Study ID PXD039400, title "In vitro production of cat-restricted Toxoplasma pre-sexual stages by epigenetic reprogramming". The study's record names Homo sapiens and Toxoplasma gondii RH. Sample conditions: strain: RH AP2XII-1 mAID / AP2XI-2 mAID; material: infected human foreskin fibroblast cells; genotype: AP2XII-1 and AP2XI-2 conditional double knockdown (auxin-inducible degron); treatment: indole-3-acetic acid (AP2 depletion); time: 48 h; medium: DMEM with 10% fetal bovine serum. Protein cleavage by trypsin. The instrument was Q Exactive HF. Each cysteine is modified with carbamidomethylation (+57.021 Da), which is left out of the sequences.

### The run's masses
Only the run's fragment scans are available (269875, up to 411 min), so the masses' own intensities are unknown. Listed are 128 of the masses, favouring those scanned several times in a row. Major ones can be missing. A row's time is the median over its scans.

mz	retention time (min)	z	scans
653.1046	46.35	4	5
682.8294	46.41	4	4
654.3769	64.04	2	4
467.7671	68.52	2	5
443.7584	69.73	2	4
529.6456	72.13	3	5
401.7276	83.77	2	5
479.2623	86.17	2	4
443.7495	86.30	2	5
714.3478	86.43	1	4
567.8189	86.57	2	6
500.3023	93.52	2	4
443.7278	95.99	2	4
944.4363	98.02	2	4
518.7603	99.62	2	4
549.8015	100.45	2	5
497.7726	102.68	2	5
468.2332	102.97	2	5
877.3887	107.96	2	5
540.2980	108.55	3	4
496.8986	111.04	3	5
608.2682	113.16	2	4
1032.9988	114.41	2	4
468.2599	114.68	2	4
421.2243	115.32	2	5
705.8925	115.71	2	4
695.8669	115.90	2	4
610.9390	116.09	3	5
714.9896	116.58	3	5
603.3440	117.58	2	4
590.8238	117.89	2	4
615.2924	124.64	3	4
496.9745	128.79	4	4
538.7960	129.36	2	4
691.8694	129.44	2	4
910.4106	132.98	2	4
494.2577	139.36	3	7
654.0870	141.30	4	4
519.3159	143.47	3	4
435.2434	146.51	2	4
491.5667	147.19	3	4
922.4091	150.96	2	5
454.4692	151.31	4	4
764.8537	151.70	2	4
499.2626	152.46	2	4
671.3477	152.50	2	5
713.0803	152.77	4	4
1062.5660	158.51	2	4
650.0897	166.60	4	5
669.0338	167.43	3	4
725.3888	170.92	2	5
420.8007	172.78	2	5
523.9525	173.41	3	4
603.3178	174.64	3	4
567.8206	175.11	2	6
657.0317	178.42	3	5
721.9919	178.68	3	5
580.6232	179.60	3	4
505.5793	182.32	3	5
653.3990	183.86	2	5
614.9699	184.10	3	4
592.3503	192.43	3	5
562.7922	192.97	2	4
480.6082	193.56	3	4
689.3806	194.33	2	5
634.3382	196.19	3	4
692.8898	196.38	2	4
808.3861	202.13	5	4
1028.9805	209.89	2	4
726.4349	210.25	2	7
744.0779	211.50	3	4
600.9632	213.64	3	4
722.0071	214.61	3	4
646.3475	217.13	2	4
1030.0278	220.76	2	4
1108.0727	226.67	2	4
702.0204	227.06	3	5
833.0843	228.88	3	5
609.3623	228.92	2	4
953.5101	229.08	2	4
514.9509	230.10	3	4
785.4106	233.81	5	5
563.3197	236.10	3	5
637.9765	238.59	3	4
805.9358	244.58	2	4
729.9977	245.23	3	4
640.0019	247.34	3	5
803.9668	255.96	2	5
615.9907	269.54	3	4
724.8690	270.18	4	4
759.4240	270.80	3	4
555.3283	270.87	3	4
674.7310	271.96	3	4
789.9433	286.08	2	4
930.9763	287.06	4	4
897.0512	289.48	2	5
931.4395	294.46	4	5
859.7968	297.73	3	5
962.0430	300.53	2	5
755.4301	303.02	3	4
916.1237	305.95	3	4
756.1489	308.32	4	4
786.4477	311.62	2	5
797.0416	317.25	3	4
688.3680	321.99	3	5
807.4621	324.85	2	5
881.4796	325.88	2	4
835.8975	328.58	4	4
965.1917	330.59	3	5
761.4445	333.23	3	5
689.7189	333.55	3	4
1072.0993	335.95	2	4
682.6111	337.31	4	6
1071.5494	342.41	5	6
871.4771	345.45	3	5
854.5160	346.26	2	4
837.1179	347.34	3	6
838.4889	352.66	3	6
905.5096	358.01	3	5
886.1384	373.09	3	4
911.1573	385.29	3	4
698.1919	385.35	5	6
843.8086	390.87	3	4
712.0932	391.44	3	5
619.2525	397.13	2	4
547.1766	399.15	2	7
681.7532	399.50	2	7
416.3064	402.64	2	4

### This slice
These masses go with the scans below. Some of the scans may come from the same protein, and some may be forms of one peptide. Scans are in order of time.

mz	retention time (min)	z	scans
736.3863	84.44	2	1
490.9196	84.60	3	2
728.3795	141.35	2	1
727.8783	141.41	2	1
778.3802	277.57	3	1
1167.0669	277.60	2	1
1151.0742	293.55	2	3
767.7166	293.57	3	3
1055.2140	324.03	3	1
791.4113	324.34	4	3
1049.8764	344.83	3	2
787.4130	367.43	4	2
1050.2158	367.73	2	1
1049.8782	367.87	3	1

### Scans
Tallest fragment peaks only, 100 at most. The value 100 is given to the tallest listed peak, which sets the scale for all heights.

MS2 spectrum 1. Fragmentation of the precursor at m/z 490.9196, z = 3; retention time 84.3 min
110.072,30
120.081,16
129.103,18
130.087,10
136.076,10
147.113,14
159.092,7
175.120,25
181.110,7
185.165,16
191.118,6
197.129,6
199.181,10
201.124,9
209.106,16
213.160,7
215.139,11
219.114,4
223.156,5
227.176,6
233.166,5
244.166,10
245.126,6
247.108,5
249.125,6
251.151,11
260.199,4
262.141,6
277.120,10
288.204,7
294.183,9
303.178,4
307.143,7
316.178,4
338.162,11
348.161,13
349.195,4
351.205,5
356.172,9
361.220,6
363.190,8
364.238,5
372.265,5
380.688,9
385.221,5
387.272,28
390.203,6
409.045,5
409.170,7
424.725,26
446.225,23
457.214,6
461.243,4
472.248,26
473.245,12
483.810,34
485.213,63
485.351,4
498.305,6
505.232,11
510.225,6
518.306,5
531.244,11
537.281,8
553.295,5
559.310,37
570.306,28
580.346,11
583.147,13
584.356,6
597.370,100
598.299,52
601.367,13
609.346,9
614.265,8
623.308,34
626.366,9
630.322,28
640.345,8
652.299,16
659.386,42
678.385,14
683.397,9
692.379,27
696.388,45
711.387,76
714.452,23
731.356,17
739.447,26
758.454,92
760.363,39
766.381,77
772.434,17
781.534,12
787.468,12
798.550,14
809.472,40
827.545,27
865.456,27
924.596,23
Likeliest peptide: HAFEIIHLM[+15.9949]TDK
How sure: high, 99%
Assignments: y1 = 147.11, y2 = 262.14, y3 = 363.19, y4 = 510.23, y5 = 623.31, y6 = 760.36, y6++ = 380.69, b2 = 209.11, b3 = 356.17, b4 = 485.21, b5 = 598.30, b6 = 711.39, b7++ = 424.73, y1-H2O = 129.10, y1-NH3 = 130.09, y4-CH4SO = 446.23, y5-CH4SO = 559.31, b3-H2O = 338.16, a2 = 181.11, a5 = 570.31, int(IIH) = 364.24, int(FEI) = 390.20, int(AFEI) = 461.24, immonium H = 110.07, immonium F = 120.08

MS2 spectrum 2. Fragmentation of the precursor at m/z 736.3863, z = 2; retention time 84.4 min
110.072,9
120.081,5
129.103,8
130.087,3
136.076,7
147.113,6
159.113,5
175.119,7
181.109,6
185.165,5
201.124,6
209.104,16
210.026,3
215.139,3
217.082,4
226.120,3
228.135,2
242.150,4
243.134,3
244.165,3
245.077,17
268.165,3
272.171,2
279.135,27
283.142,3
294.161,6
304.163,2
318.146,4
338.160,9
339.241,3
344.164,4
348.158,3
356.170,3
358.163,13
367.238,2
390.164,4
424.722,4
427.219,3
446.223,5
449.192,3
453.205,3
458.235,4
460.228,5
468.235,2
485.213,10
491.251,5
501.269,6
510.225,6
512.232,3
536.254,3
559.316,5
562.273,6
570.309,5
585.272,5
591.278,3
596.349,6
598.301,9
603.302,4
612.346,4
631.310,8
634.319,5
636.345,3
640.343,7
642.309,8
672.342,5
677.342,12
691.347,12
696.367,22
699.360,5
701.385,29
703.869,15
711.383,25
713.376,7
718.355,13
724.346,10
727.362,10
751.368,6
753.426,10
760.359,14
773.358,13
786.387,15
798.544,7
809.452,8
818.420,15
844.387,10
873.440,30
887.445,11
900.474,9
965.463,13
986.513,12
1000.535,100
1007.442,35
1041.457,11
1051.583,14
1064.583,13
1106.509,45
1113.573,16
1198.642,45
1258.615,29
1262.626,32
Likeliest peptide: HAFEIIHLM[+15.9949]TDK isolated at M+1
How sure: fairly high, 90%
Assignments: y1 = 147.11, y4 = 510.23, y6 = 760.36, y7 = 873.44, y10 = 1262.63, b2 = 209.10, b3 = 356.17, b4 = 485.21, b5 = 598.30, b6 = 711.38, b7++ = 424.72, y1-H2O = 129.10, y1-NH3 = 130.09, y4-CH4SO = 446.22, y6-CH4SO = 696.37, y7-CH4SO = 809.45, y10-CH4SO = 1198.64, b3-H2O = 338.16, a2 = 181.11, parent-CH4SO++ = 703.87, parent-NH3++ = 727.36, immonium H = 110.07, immonium F = 120.08

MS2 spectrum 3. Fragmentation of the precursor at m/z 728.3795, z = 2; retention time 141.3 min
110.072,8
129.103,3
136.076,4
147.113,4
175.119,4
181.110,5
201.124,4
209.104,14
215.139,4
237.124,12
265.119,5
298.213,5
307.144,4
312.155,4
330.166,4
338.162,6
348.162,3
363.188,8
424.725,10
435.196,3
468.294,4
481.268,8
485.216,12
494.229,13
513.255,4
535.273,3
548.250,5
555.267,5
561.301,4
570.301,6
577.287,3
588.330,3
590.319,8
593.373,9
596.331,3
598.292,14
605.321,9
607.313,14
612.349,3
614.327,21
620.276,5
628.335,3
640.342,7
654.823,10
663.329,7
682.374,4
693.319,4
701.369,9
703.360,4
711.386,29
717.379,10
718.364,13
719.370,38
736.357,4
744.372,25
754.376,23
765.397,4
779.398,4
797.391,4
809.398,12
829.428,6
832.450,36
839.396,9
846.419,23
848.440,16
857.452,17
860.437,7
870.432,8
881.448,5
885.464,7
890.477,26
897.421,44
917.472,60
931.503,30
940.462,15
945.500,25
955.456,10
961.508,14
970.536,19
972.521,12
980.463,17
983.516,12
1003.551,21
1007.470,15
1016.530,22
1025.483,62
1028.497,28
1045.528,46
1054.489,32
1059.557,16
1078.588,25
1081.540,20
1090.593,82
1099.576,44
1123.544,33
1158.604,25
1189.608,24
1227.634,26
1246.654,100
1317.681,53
Likeliest peptide: HAFEIIHLMTDK isolated at M+1
How sure: high, 99%
Assignments: y1 = 147.11, y3 = 363.19, y4 = 494.23, y5 = 607.31, y6 = 744.37, y7 = 857.45, y8 = 970.54, y9 = 1099.58, y10 = 1246.65, y11 = 1317.68, b2 = 209.10, b4 = 485.22, b5 = 598.29, b6 = 711.39, b7 = 848.44, b7++ = 424.73, b8++ = 481.27, b11++ = 654.82, y1-H2O = 129.10, b3-H2O = 338.16, a2 = 181.11, a5 = 570.30, parent-NH3++ = 719.37, immonium H = 110.07

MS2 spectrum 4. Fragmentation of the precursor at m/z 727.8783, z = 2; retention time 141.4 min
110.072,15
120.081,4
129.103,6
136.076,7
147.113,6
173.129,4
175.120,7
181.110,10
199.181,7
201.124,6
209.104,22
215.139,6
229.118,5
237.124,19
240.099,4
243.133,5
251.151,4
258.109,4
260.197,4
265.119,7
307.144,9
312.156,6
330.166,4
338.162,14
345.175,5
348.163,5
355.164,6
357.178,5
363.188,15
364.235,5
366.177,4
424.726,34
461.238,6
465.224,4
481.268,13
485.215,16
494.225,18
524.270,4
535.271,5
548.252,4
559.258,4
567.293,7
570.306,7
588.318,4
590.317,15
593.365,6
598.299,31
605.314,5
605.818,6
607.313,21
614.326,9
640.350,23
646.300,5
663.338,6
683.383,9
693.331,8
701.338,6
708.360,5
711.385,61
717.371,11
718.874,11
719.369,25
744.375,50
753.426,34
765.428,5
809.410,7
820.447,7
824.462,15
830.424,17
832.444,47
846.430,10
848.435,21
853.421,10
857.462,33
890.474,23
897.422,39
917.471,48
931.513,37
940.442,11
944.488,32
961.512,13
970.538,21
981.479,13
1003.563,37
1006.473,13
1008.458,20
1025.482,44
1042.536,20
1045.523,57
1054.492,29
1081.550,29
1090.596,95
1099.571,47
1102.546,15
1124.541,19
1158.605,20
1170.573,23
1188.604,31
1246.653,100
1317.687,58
Relative to scan 1, this peptide measures about 15.99 Da lighter. The peaks in common include that scan's b2, b4, b5, b6, b7++, y1 and y3. Shifted by that mass: that scan's y4 to 494.23, y5 to 607.31, y6 to 744.38.
Likeliest peptide: HAFEIIHLMTDK
How sure: high, 99%
Assignments: y1 = 147.11, y3 = 363.19, y4 = 494.23, y5 = 607.31, y6 = 744.38, y7 = 857.46, y8 = 970.54, y9 = 1099.57, y10 = 1246.65, y11 = 1317.69, b2 = 209.10, b4 = 485.22, b5 = 598.30, b6 = 711.39, b7 = 848.44, b7++ = 424.73, b8++ = 481.27, y1-H2O = 129.10, y3-H2O = 345.18, b3-H2O = 338.16, b7-H2O = 830.42, a2 = 181.11, a5 = 570.31, a7 = 820.45, parent-H2O++ = 718.87, parent-NH3++ = 719.37, int(EI-CO) = 215.14, int(EI) = 243.13, int(IH) = 251.15, int(IIH) = 364.24, int(AFEI) = 461.24, immonium H = 110.07, immonium F = 120.08

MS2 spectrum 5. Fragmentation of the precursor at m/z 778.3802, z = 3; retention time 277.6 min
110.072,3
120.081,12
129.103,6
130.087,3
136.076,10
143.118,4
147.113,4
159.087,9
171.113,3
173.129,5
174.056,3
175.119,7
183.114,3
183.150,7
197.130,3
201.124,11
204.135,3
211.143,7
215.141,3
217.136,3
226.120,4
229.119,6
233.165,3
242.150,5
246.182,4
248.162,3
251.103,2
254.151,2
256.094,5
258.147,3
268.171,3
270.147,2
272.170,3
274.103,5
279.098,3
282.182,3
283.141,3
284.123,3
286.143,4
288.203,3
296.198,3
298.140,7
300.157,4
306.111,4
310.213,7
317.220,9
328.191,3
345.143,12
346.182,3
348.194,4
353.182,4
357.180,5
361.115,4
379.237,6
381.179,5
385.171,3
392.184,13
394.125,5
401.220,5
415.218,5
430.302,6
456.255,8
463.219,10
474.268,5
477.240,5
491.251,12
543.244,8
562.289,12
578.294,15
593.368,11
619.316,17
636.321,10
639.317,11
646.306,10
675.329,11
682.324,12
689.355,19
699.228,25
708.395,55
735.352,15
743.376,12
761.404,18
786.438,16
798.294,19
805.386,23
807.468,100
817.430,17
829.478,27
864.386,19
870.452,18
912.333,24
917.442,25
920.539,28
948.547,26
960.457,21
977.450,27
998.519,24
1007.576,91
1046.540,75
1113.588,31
Likeliest peptide: W[+31.9898]SYDDVNVSDLSLVDYIAVK
How sure: fairly high, 85%
Assignments: y1 = 147.11, y2 = 246.18, y3 = 317.22, y4 = 430.30, y5 = 593.37, y6 = 708.40, y7 = 807.47, y8 = 920.54, y9 = 1007.58, b2 = 306.11, b5 = 699.23, b6 = 798.29, b7 = 912.33, y1-H2O = 129.10, y1-NH3 = 130.09, y6-NH3++ = 346.18, int(YIA) = 348.19, int(DYI) = 392.18, int(YDD) = 394.13, int(VSDL) = 415.22, int(DYIA) = 463.22, int(LVDY) = 491.25, immonium Y = 136.08

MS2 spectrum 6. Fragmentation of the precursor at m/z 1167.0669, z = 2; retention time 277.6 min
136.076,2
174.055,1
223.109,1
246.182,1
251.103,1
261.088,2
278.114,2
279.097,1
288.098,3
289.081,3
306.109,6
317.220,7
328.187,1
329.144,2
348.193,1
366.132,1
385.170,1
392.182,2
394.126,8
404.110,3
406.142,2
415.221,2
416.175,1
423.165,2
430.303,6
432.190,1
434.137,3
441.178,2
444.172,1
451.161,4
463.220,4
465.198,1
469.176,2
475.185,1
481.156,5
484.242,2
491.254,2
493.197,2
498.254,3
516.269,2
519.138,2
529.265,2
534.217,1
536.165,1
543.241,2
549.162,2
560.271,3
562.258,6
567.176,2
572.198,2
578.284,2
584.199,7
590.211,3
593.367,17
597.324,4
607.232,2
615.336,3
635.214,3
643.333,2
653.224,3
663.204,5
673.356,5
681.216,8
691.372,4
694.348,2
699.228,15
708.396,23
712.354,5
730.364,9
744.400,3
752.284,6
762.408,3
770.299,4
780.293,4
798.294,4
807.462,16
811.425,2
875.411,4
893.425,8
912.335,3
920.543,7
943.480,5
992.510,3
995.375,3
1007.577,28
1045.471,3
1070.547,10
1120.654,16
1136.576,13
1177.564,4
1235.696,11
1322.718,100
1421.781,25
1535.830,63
The same neutral mass as scan 5, at another charge and at about the same time. Recurring here: scan 5's y2, y3, y4, y5, y6, y7, y8 and y9.
Likeliest peptide: W[+31.9898]SYDDVNVSDLSLVDYIAVK
How sure: fairly high, 85%
Assignments: y2 = 246.18, y3 = 317.22, y4 = 430.30, y5 = 593.37, y6 = 708.40, y7 = 807.46, y8 = 920.54, y9 = 1007.58, y10 = 1120.65, y11 = 1235.70, y12 = 1322.72, y13 = 1421.78, y14 = 1535.83, b2 = 306.11, b3 = 469.18, b4 = 584.20, b5 = 699.23, b6 = 798.29, b7 = 912.34, y6-NH3 = 691.37, b2-H2O = 288.10, b3-H2O = 451.16, b5-H2O = 681.22, b6-H2O = 780.29, a2 = 278.11, a3 = 441.18, a6 = 770.30, int(SY-CO) = 223.11, int(SY) = 251.10, int(YD) = 279.10, int(LVD) = 328.19, int(DVN) = 329.14, int(YIA) = 348.19, int(SYD) = 366.13, int(DYI) = 392.18, int(YDD) = 394.13, int(VSDL) = 415.22, int(DDVN) = 444.17, int(DYIA) = 463.22, int(SYDD) = 481.16, int(LVDY) = 491.25, int(YDDV) = 493.20, immonium Y = 136.08

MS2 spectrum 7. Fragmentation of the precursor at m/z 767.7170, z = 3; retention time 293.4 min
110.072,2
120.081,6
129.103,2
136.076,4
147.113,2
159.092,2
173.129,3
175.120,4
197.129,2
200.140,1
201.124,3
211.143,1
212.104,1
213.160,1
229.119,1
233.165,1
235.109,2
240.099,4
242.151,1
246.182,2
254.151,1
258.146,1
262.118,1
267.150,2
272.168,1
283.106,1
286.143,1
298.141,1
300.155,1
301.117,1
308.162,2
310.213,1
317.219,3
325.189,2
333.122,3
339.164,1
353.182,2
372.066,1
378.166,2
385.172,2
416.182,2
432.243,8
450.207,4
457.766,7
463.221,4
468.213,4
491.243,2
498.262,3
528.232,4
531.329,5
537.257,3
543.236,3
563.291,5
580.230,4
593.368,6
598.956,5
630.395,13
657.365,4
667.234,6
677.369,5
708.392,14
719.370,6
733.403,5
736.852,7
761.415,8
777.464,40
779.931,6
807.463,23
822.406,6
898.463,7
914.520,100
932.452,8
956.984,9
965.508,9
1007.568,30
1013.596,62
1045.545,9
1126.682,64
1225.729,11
Relative to scan 5, the neutral mass is about 31.99 Da lighter. Recurring here: that scan's y1, y2, y3, y5, y6, y7 and y9. Moved by the same mass: that scan's b5 to 667.23.
Likeliest peptide: WSYDDVNVSDLSLVDYIAVK
How sure: fairly high, 90%
Assignments: y1 = 147.11, y2 = 246.18, y3 = 317.22, y5 = 593.37, y6 = 708.39, y7 = 807.46, y9 = 1007.57, b5 = 667.23, y1-H2O = 129.10, immonium Y = 136.08, immonium W = 159.09

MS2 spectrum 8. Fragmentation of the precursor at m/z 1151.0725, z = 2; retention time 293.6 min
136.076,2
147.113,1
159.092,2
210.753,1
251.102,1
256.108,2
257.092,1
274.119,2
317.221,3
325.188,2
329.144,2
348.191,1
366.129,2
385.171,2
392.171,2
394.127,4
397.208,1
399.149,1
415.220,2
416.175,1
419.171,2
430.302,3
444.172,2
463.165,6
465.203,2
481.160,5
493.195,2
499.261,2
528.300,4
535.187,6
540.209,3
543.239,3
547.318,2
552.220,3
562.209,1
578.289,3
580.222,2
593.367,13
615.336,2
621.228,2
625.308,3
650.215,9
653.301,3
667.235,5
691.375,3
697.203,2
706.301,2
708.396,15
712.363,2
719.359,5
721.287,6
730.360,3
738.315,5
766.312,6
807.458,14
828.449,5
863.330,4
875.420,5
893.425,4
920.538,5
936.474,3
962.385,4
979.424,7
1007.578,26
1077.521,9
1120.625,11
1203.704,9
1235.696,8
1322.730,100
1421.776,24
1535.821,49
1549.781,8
Same neutral mass as scan 7, at another charge and at about the same time. The peaks in common include that scan's b5, y1, y3, y5, y6, y7 and y9.
Likeliest peptide: WSYDDVNVSDLSLVDYIAVK
How sure: high, 99%
Assignments: y1 = 147.11, y3 = 317.22, y4 = 430.30, y5 = 593.37, y6 = 708.40, y7 = 807.46, y8 = 920.54, y9 = 1007.58, y11 = 1235.70, y12 = 1322.73, y13 = 1421.78, y14 = 1535.82, b2 = 274.12, b5 = 667.24, b6 = 766.31, b8 = 979.42, y6-NH3 = 691.38, b2-H2O = 256.11, b3-H2O = 419.17, b7-NH3 = 863.33, b8-NH3 = 962.39, a6 = 738.32, int(SY) = 251.10, int(DVN) = 329.14, int(YIA) = 348.19, int(SYD) = 366.13, int(YDD) = 394.13, int(VSDL) = 415.22, int(NVSD) = 416.18, int(DDVN) = 444.17, int(SYDD) = 481.16, int(YDDV) = 493.20, immonium Y = 136.08, immonium W = 159.09

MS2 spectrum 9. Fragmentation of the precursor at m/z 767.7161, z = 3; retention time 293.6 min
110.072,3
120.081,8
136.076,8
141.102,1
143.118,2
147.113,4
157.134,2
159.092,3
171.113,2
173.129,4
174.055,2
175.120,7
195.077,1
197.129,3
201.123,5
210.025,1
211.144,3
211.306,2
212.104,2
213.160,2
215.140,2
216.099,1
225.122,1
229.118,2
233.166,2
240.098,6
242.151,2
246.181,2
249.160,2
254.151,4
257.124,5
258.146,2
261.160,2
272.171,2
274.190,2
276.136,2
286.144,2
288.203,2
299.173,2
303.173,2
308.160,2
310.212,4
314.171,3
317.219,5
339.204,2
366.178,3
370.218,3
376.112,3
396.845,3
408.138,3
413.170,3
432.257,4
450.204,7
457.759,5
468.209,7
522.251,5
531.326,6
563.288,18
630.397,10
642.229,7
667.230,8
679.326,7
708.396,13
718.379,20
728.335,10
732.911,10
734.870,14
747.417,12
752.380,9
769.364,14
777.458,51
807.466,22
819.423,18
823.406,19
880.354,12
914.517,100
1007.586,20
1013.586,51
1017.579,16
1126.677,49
The same precursor as scan 7 and at about the same time. The peaks in common include that scan's b5, y1, y2, y3, y6, y7 and y9.
Likeliest peptide: WSYDDVNVSDLSLVDYIAVK
How sure: fairly high, 90%
Assignments: y1 = 147.11, y2 = 246.18, y3 = 317.22, y6 = 708.40, y7 = 807.47, y9 = 1007.59, b5 = 667.23, b7 = 880.35, immonium Y = 136.08, immonium W = 159.09

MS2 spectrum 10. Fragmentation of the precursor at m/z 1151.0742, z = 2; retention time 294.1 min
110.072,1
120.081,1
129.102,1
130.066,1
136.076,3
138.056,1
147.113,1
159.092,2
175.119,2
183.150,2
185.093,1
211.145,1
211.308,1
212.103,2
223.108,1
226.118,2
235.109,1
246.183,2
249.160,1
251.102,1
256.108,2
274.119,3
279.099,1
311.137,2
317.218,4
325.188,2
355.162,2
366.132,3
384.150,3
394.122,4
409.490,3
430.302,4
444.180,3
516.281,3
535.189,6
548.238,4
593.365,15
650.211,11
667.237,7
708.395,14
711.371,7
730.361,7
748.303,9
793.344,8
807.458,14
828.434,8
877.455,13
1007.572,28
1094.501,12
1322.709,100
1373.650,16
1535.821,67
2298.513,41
The same precursor as scan 8. The peaks in common include scan 8's y3, y4, y5, y6, y7, y9, y12 and y14.
Likeliest peptide: WSYDDVNVSDLSLVDYIAVK
How sure: high, 99%
Assignments: y1 = 147.11, y2 = 246.18, y3 = 317.22, y4 = 430.30, y5 = 593.37, y6 = 708.40, y7 = 807.46, y9 = 1007.57, y12 = 1322.71, y14 = 1535.82, b2 = 274.12, b5 = 667.24, y1-H2O = 129.10, b2-H2O = 256.11, b6-H2O = 748.30, int(SY-CO) = 223.11, int(SY) = 251.10, int(YD) = 279.10, int(SYD) = 366.13, int(YDD) = 394.12, immonium Y = 136.08, immonium W = 159.09

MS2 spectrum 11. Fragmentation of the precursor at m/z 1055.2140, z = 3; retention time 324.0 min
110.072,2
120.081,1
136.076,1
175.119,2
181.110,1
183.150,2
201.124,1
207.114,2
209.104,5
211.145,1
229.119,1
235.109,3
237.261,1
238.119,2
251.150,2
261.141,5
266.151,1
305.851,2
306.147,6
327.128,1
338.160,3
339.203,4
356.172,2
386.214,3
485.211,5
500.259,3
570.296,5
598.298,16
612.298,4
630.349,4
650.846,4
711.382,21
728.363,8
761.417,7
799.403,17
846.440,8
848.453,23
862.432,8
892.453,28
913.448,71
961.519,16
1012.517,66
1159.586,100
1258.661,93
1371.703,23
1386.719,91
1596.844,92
Likeliest peptide: HAFEIIHLM[+15.9949]TDKNPIQVFVNAVENGGPR isolated at M+1
How sure: fairly high, 90%
Also possible: HAFEIIHLM[+15.9949]TDKN[+0.9840]PIQVFVNAVENGGPR (very low, 5%)
The 1 Da shift has two readings: isotope or deamidation.
Assignments (first sequence): y1 = 175.12, y4 = 386.21, y5 = 500.26, y7 = 728.36, y8 = 799.40, y9 = 913.45, y10 = 1012.52, y11 = 1159.59, y12 = 1258.66, y13 = 1386.72, y15 = 1596.84, b2 = 209.10, b3 = 356.17, b4 = 485.21, b5 = 598.30, b6 = 711.38, b7 = 848.45, b8 = 961.52, y6-H2O++ = 306.15, b3-H2O = 338.16, a2 = 181.11, int(PI-CO) = 183.15, int(VE-CO) = 201.12, int(PI) = 211.15, int(VE) = 229.12, int(IH) = 251.15, int(PIQ) = 339.20, immonium H = 110.07, immonium F = 120.08

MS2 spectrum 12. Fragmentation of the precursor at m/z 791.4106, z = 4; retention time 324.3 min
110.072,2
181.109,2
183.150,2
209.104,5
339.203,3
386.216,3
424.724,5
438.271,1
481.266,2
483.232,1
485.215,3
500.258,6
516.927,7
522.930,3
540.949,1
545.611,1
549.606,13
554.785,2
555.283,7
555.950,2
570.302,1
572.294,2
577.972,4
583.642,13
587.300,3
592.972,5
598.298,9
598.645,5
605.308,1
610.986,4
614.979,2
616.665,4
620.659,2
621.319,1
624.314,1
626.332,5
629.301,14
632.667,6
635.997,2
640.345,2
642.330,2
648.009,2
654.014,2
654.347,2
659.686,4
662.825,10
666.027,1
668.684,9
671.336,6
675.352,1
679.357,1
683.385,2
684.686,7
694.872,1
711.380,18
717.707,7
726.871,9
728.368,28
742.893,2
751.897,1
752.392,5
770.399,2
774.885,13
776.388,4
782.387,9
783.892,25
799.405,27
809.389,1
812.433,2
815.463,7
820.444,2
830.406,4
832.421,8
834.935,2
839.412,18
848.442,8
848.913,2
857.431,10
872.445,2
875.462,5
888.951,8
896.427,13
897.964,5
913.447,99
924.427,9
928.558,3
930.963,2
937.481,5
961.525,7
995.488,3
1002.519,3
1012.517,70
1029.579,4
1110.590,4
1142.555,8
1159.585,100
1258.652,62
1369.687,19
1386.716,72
Relative to scan 1, the neutral mass is about 1691.88 Da heavier. Shared peaks include that scan's b2, b4, b5, b6 and b7++.
Likeliest peptide: HAFEIIHLM[+15.9949]TDKNPIQVFVNAVENGGPR
How sure: high, 99%
Assignments: y4 = 386.22, y5 = 500.26, y6 = 629.30, y7 = 728.37, y8 = 799.41, y9 = 913.45, y10 = 1012.52, y11 = 1159.59, y12 = 1258.65, y13 = 1386.72, b2 = 209.10, b4 = 485.22, b5 = 598.30, b6 = 711.38, b7 = 848.44, b7++ = 424.72, b8 = 961.53, b8++ = 481.27, b9++ = 554.79, b10++ = 605.31, b11++ = 662.83, b12++ = 726.87, b13++ = 783.89, b13+++ = 522.93, b14++ = 832.42, b14+++ = 555.28, b15++ = 888.95, b15+++ = 592.97, b17++ = 1002.52, b17+++ = 668.68, b18+++ = 717.71, y5-NH3 = 483.23, y8-NH3 = 782.39, y9-NH3 = 896.43, y10-NH3 = 995.49, y11-NH3 = 1142.56, y12-NH3++ = 621.32, y13-NH3 = 1369.69, b13-H2O++ = 774.89, a2 = 181.11, a5 = 570.30, a6 = 683.39, a7 = 820.44, int(PIQ) = 339.20, int(PIQV) = 438.27, immonium H = 110.07

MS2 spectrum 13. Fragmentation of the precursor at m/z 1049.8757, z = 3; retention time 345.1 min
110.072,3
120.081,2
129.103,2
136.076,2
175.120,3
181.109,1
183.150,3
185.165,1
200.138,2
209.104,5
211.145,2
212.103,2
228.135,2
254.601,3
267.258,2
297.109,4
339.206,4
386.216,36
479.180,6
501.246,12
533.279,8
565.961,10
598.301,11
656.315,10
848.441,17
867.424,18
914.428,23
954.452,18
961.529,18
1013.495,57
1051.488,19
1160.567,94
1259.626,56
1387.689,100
Compared with scan 12, the neutral mass is about 15.01 Da lighter. Shared peaks include that scan's b2, b5, b7, b8 and y4.
Likeliest peptide: HAFEIIHLMTDKNPIQVFVNAVEN[+0.9840]GGPR
How sure: fairly high, 90%
Assignments: y1 = 175.12, y4 = 386.22, y5 = 501.25, y9 = 914.43, y10 = 1013.50, y11 = 1160.57, y12 = 1259.63, y13 = 1387.69, b2 = 209.10, b5 = 598.30, b7 = 848.44, b8 = 961.53, a2 = 181.11, int(PI-CO) = 183.15, int(QV-CO) = 200.14, int(PI) = 211.15, int(NP) = 212.10, int(QV) = 228.14, int(PIQ) = 339.21, immonium H = 110.07, immonium F = 120.08

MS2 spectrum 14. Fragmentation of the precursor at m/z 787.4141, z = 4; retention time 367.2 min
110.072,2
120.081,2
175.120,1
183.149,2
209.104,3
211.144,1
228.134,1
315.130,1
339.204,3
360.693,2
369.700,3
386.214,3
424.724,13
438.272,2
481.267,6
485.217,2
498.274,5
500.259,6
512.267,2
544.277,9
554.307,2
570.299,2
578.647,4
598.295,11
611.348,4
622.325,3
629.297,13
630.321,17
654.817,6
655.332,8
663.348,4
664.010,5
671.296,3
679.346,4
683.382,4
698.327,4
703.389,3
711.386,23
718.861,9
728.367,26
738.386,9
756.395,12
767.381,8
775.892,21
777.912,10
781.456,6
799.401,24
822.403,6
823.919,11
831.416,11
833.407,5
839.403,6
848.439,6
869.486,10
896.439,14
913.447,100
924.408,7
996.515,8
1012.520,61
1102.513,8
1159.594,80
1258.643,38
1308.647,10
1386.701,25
Compared with scan 13, this peptide measures about 0.98 Da lighter. The peaks in common include scan 13's b2, b5, b7, y1 and y4. Shifted by that mass: that scan's y5 to 500.26, y9 to 913.45, y10 to 1012.52, y11 to 1159.59, y12 to 1258.64.
Likeliest peptide: HAFEIIHLMTDKNPIQVFVNAVENGGPR
How sure: high, 99%
Assignments: y1 = 175.12, y4 = 386.21, y5 = 500.26, y6 = 629.30, y7 = 728.37, y8 = 799.40, y9 = 913.45, y10 = 1012.52, y11 = 1159.59, y12 = 1258.64, y13 = 1386.70, b2 = 209.10, b4 = 485.22, b5 = 598.30, b6 = 711.39, b7 = 848.44, b7++ = 424.72, b8++ = 481.27, b11 = 1308.65, b11++ = 654.82, b12++ = 718.86, b13++ = 775.89, b16+++ = 630.32, b17+++ = 663.35, y9-NH3 = 896.44, b13-NH3++ = 767.38, a5 = 570.30, a6 = 683.38, int(PI-CO) = 183.15, int(PI) = 211.14, int(QV) = 228.13, int(PIQ) = 339.20, int(PIQV) = 438.27, immonium H = 110.07, immonium F = 120.08

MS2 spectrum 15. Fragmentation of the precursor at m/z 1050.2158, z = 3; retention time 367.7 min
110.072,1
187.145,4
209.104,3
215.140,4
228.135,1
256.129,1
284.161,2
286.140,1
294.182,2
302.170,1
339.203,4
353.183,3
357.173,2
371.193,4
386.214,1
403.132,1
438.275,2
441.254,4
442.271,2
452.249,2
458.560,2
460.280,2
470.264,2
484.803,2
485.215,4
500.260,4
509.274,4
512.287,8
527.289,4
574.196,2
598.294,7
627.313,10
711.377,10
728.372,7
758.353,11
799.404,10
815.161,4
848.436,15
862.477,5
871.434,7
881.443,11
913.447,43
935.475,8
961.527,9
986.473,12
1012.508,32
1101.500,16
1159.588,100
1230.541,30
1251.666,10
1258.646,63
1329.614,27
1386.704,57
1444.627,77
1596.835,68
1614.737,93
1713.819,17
Likeliest peptide: HAFEIIHLMTDKNPIQVFVNAVENGGPR isolated at M+2
How sure: medium, 65%
Also possible: HAFEIIHLMTDKN[+0.9840]PIQVFVNAVENGGPR isolated at M+1 (very low, 35%)
The 1 Da shift has two readings: isotope or deamidation.
Assignments (first sequence): y4 = 386.21, y5 = 500.26, y7 = 728.37, y8 = 799.40, y9 = 913.45, y10 = 1012.51, y11 = 1159.59, y12 = 1258.65, y13 = 1386.70, y15 = 1596.84, b2 = 209.10, b4 = 485.22, b5 = 598.29, b6 = 711.38, b7 = 848.44, b8 = 961.53, int(QV) = 228.14, int(PIQ) = 339.20, immonium H = 110.07

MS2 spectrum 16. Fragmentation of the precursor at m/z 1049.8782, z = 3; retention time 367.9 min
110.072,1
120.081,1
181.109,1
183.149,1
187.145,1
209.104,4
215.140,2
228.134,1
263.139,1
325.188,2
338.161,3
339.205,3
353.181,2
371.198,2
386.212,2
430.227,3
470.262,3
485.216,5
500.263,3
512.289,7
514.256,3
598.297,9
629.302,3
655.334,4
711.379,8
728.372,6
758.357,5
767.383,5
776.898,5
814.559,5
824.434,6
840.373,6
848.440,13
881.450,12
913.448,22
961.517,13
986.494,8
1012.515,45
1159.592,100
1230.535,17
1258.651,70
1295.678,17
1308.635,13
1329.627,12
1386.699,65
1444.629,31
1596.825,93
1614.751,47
Same precursor as scan 13, but 23 min later. A modification may sit on another residue here, which would move the fragments between the two sites. Shared peaks include scan 13's b2, b5, b7, b8 and y4.
Likeliest peptide: HAFEIIHLMTDKN[+0.9840]PIQVFVNAVENGGPR
How sure: fairly high, 85%
Also possible: HAFEIIHLMTDKNPIQVFVNAVENGGPR isolated at M+1 (very low, 5%)
The 1 Da shift has two readings: isotope or deamidation.
Assignments (first sequence): y4 = 386.21, y5 = 500.26, y6 = 629.30, y7 = 728.37, y9 = 913.45, y10 = 1012.52, y11 = 1159.59, y12 = 1258.65, y13 = 1386.70, y15 = 1596.83, b2 = 209.10, b4 = 485.22, b5 = 598.30, b6 = 711.38, b7 = 848.44, b8 = 961.52, b11 = 1308.64, b15++ = 881.45, b3-H2O = 338.16, b13-H2O++ = 767.38, b17-NH3++ = 986.49, a2 = 181.11, int(QV) = 228.13, int(PIQ) = 339.21, immonium H = 110.07, immonium F = 120.08

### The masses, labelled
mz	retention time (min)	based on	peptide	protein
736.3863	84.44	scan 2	HAFEIIHLM[+15.9949]TDK isolated at M+1	40S ribosomal protein S5, putative (B9PPE8)
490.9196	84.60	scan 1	HAFEIIHLM[+15.9949]TDK	40S ribosomal protein S5, putative (B9PPE8)
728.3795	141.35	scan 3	HAFEIIHLMTDK isolated at M+1	40S ribosomal protein S5, putative (B9PPE8)
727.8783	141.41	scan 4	HAFEIIHLMTDK	40S ribosomal protein S5, putative (B9PPE8)
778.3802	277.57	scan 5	W[+31.9898]SYDDVNVSDLSLVDYIAVK	40S ribosomal protein S5, putative (B9PPE8)
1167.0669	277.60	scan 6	W[+31.9898]SYDDVNVSDLSLVDYIAVK	40S ribosomal protein S5, putative (B9PPE8)
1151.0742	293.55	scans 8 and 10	WSYDDVNVSDLSLVDYIAVK	40S ribosomal protein S5, putative (B9PPE8)
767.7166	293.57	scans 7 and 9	WSYDDVNVSDLSLVDYIAVK	40S ribosomal protein S5, putative (B9PPE8)
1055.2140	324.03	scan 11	HAFEIIHLM[+15.9949]TDKNPIQVFVNAVENGGPR isolated at M+1	40S ribosomal protein S5, putative (B9PPE8)
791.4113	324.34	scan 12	HAFEIIHLM[+15.9949]TDKNPIQVFVNAVENGGPR	40S ribosomal protein S5, putative (B9PPE8)
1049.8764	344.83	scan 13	HAFEIIHLMTDKNPIQVFVNAVEN[+0.9840]GGPR	40S ribosomal protein S5, putative (B9PPE8)
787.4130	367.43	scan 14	HAFEIIHLMTDKNPIQVFVNAVENGGPR	40S ribosomal protein S5, putative (B9PPE8)
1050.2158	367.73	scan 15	HAFEIIHLMTDKNPIQVFVNAVENGGPR isolated at M+2 (uncertain)	40S ribosomal protein S5, putative (B9PPE8)
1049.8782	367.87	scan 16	HAFEIIHLMTDKN[+0.9840]PIQVFVNAVENGGPR	40S ribosomal protein S5, putative (B9PPE8)

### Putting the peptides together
- Scans 1, 2, 3, 4, 5, 6, 7, 8, 9, 10, 11, 12, 13, 14, 15 and 16: 3 peptides of 40S ribosomal protein S5, putative (BN1205_102420, B9PPE8, Toxoplasma gondii). These scans cover residues 11-30 and 83-110 of its 192 residues.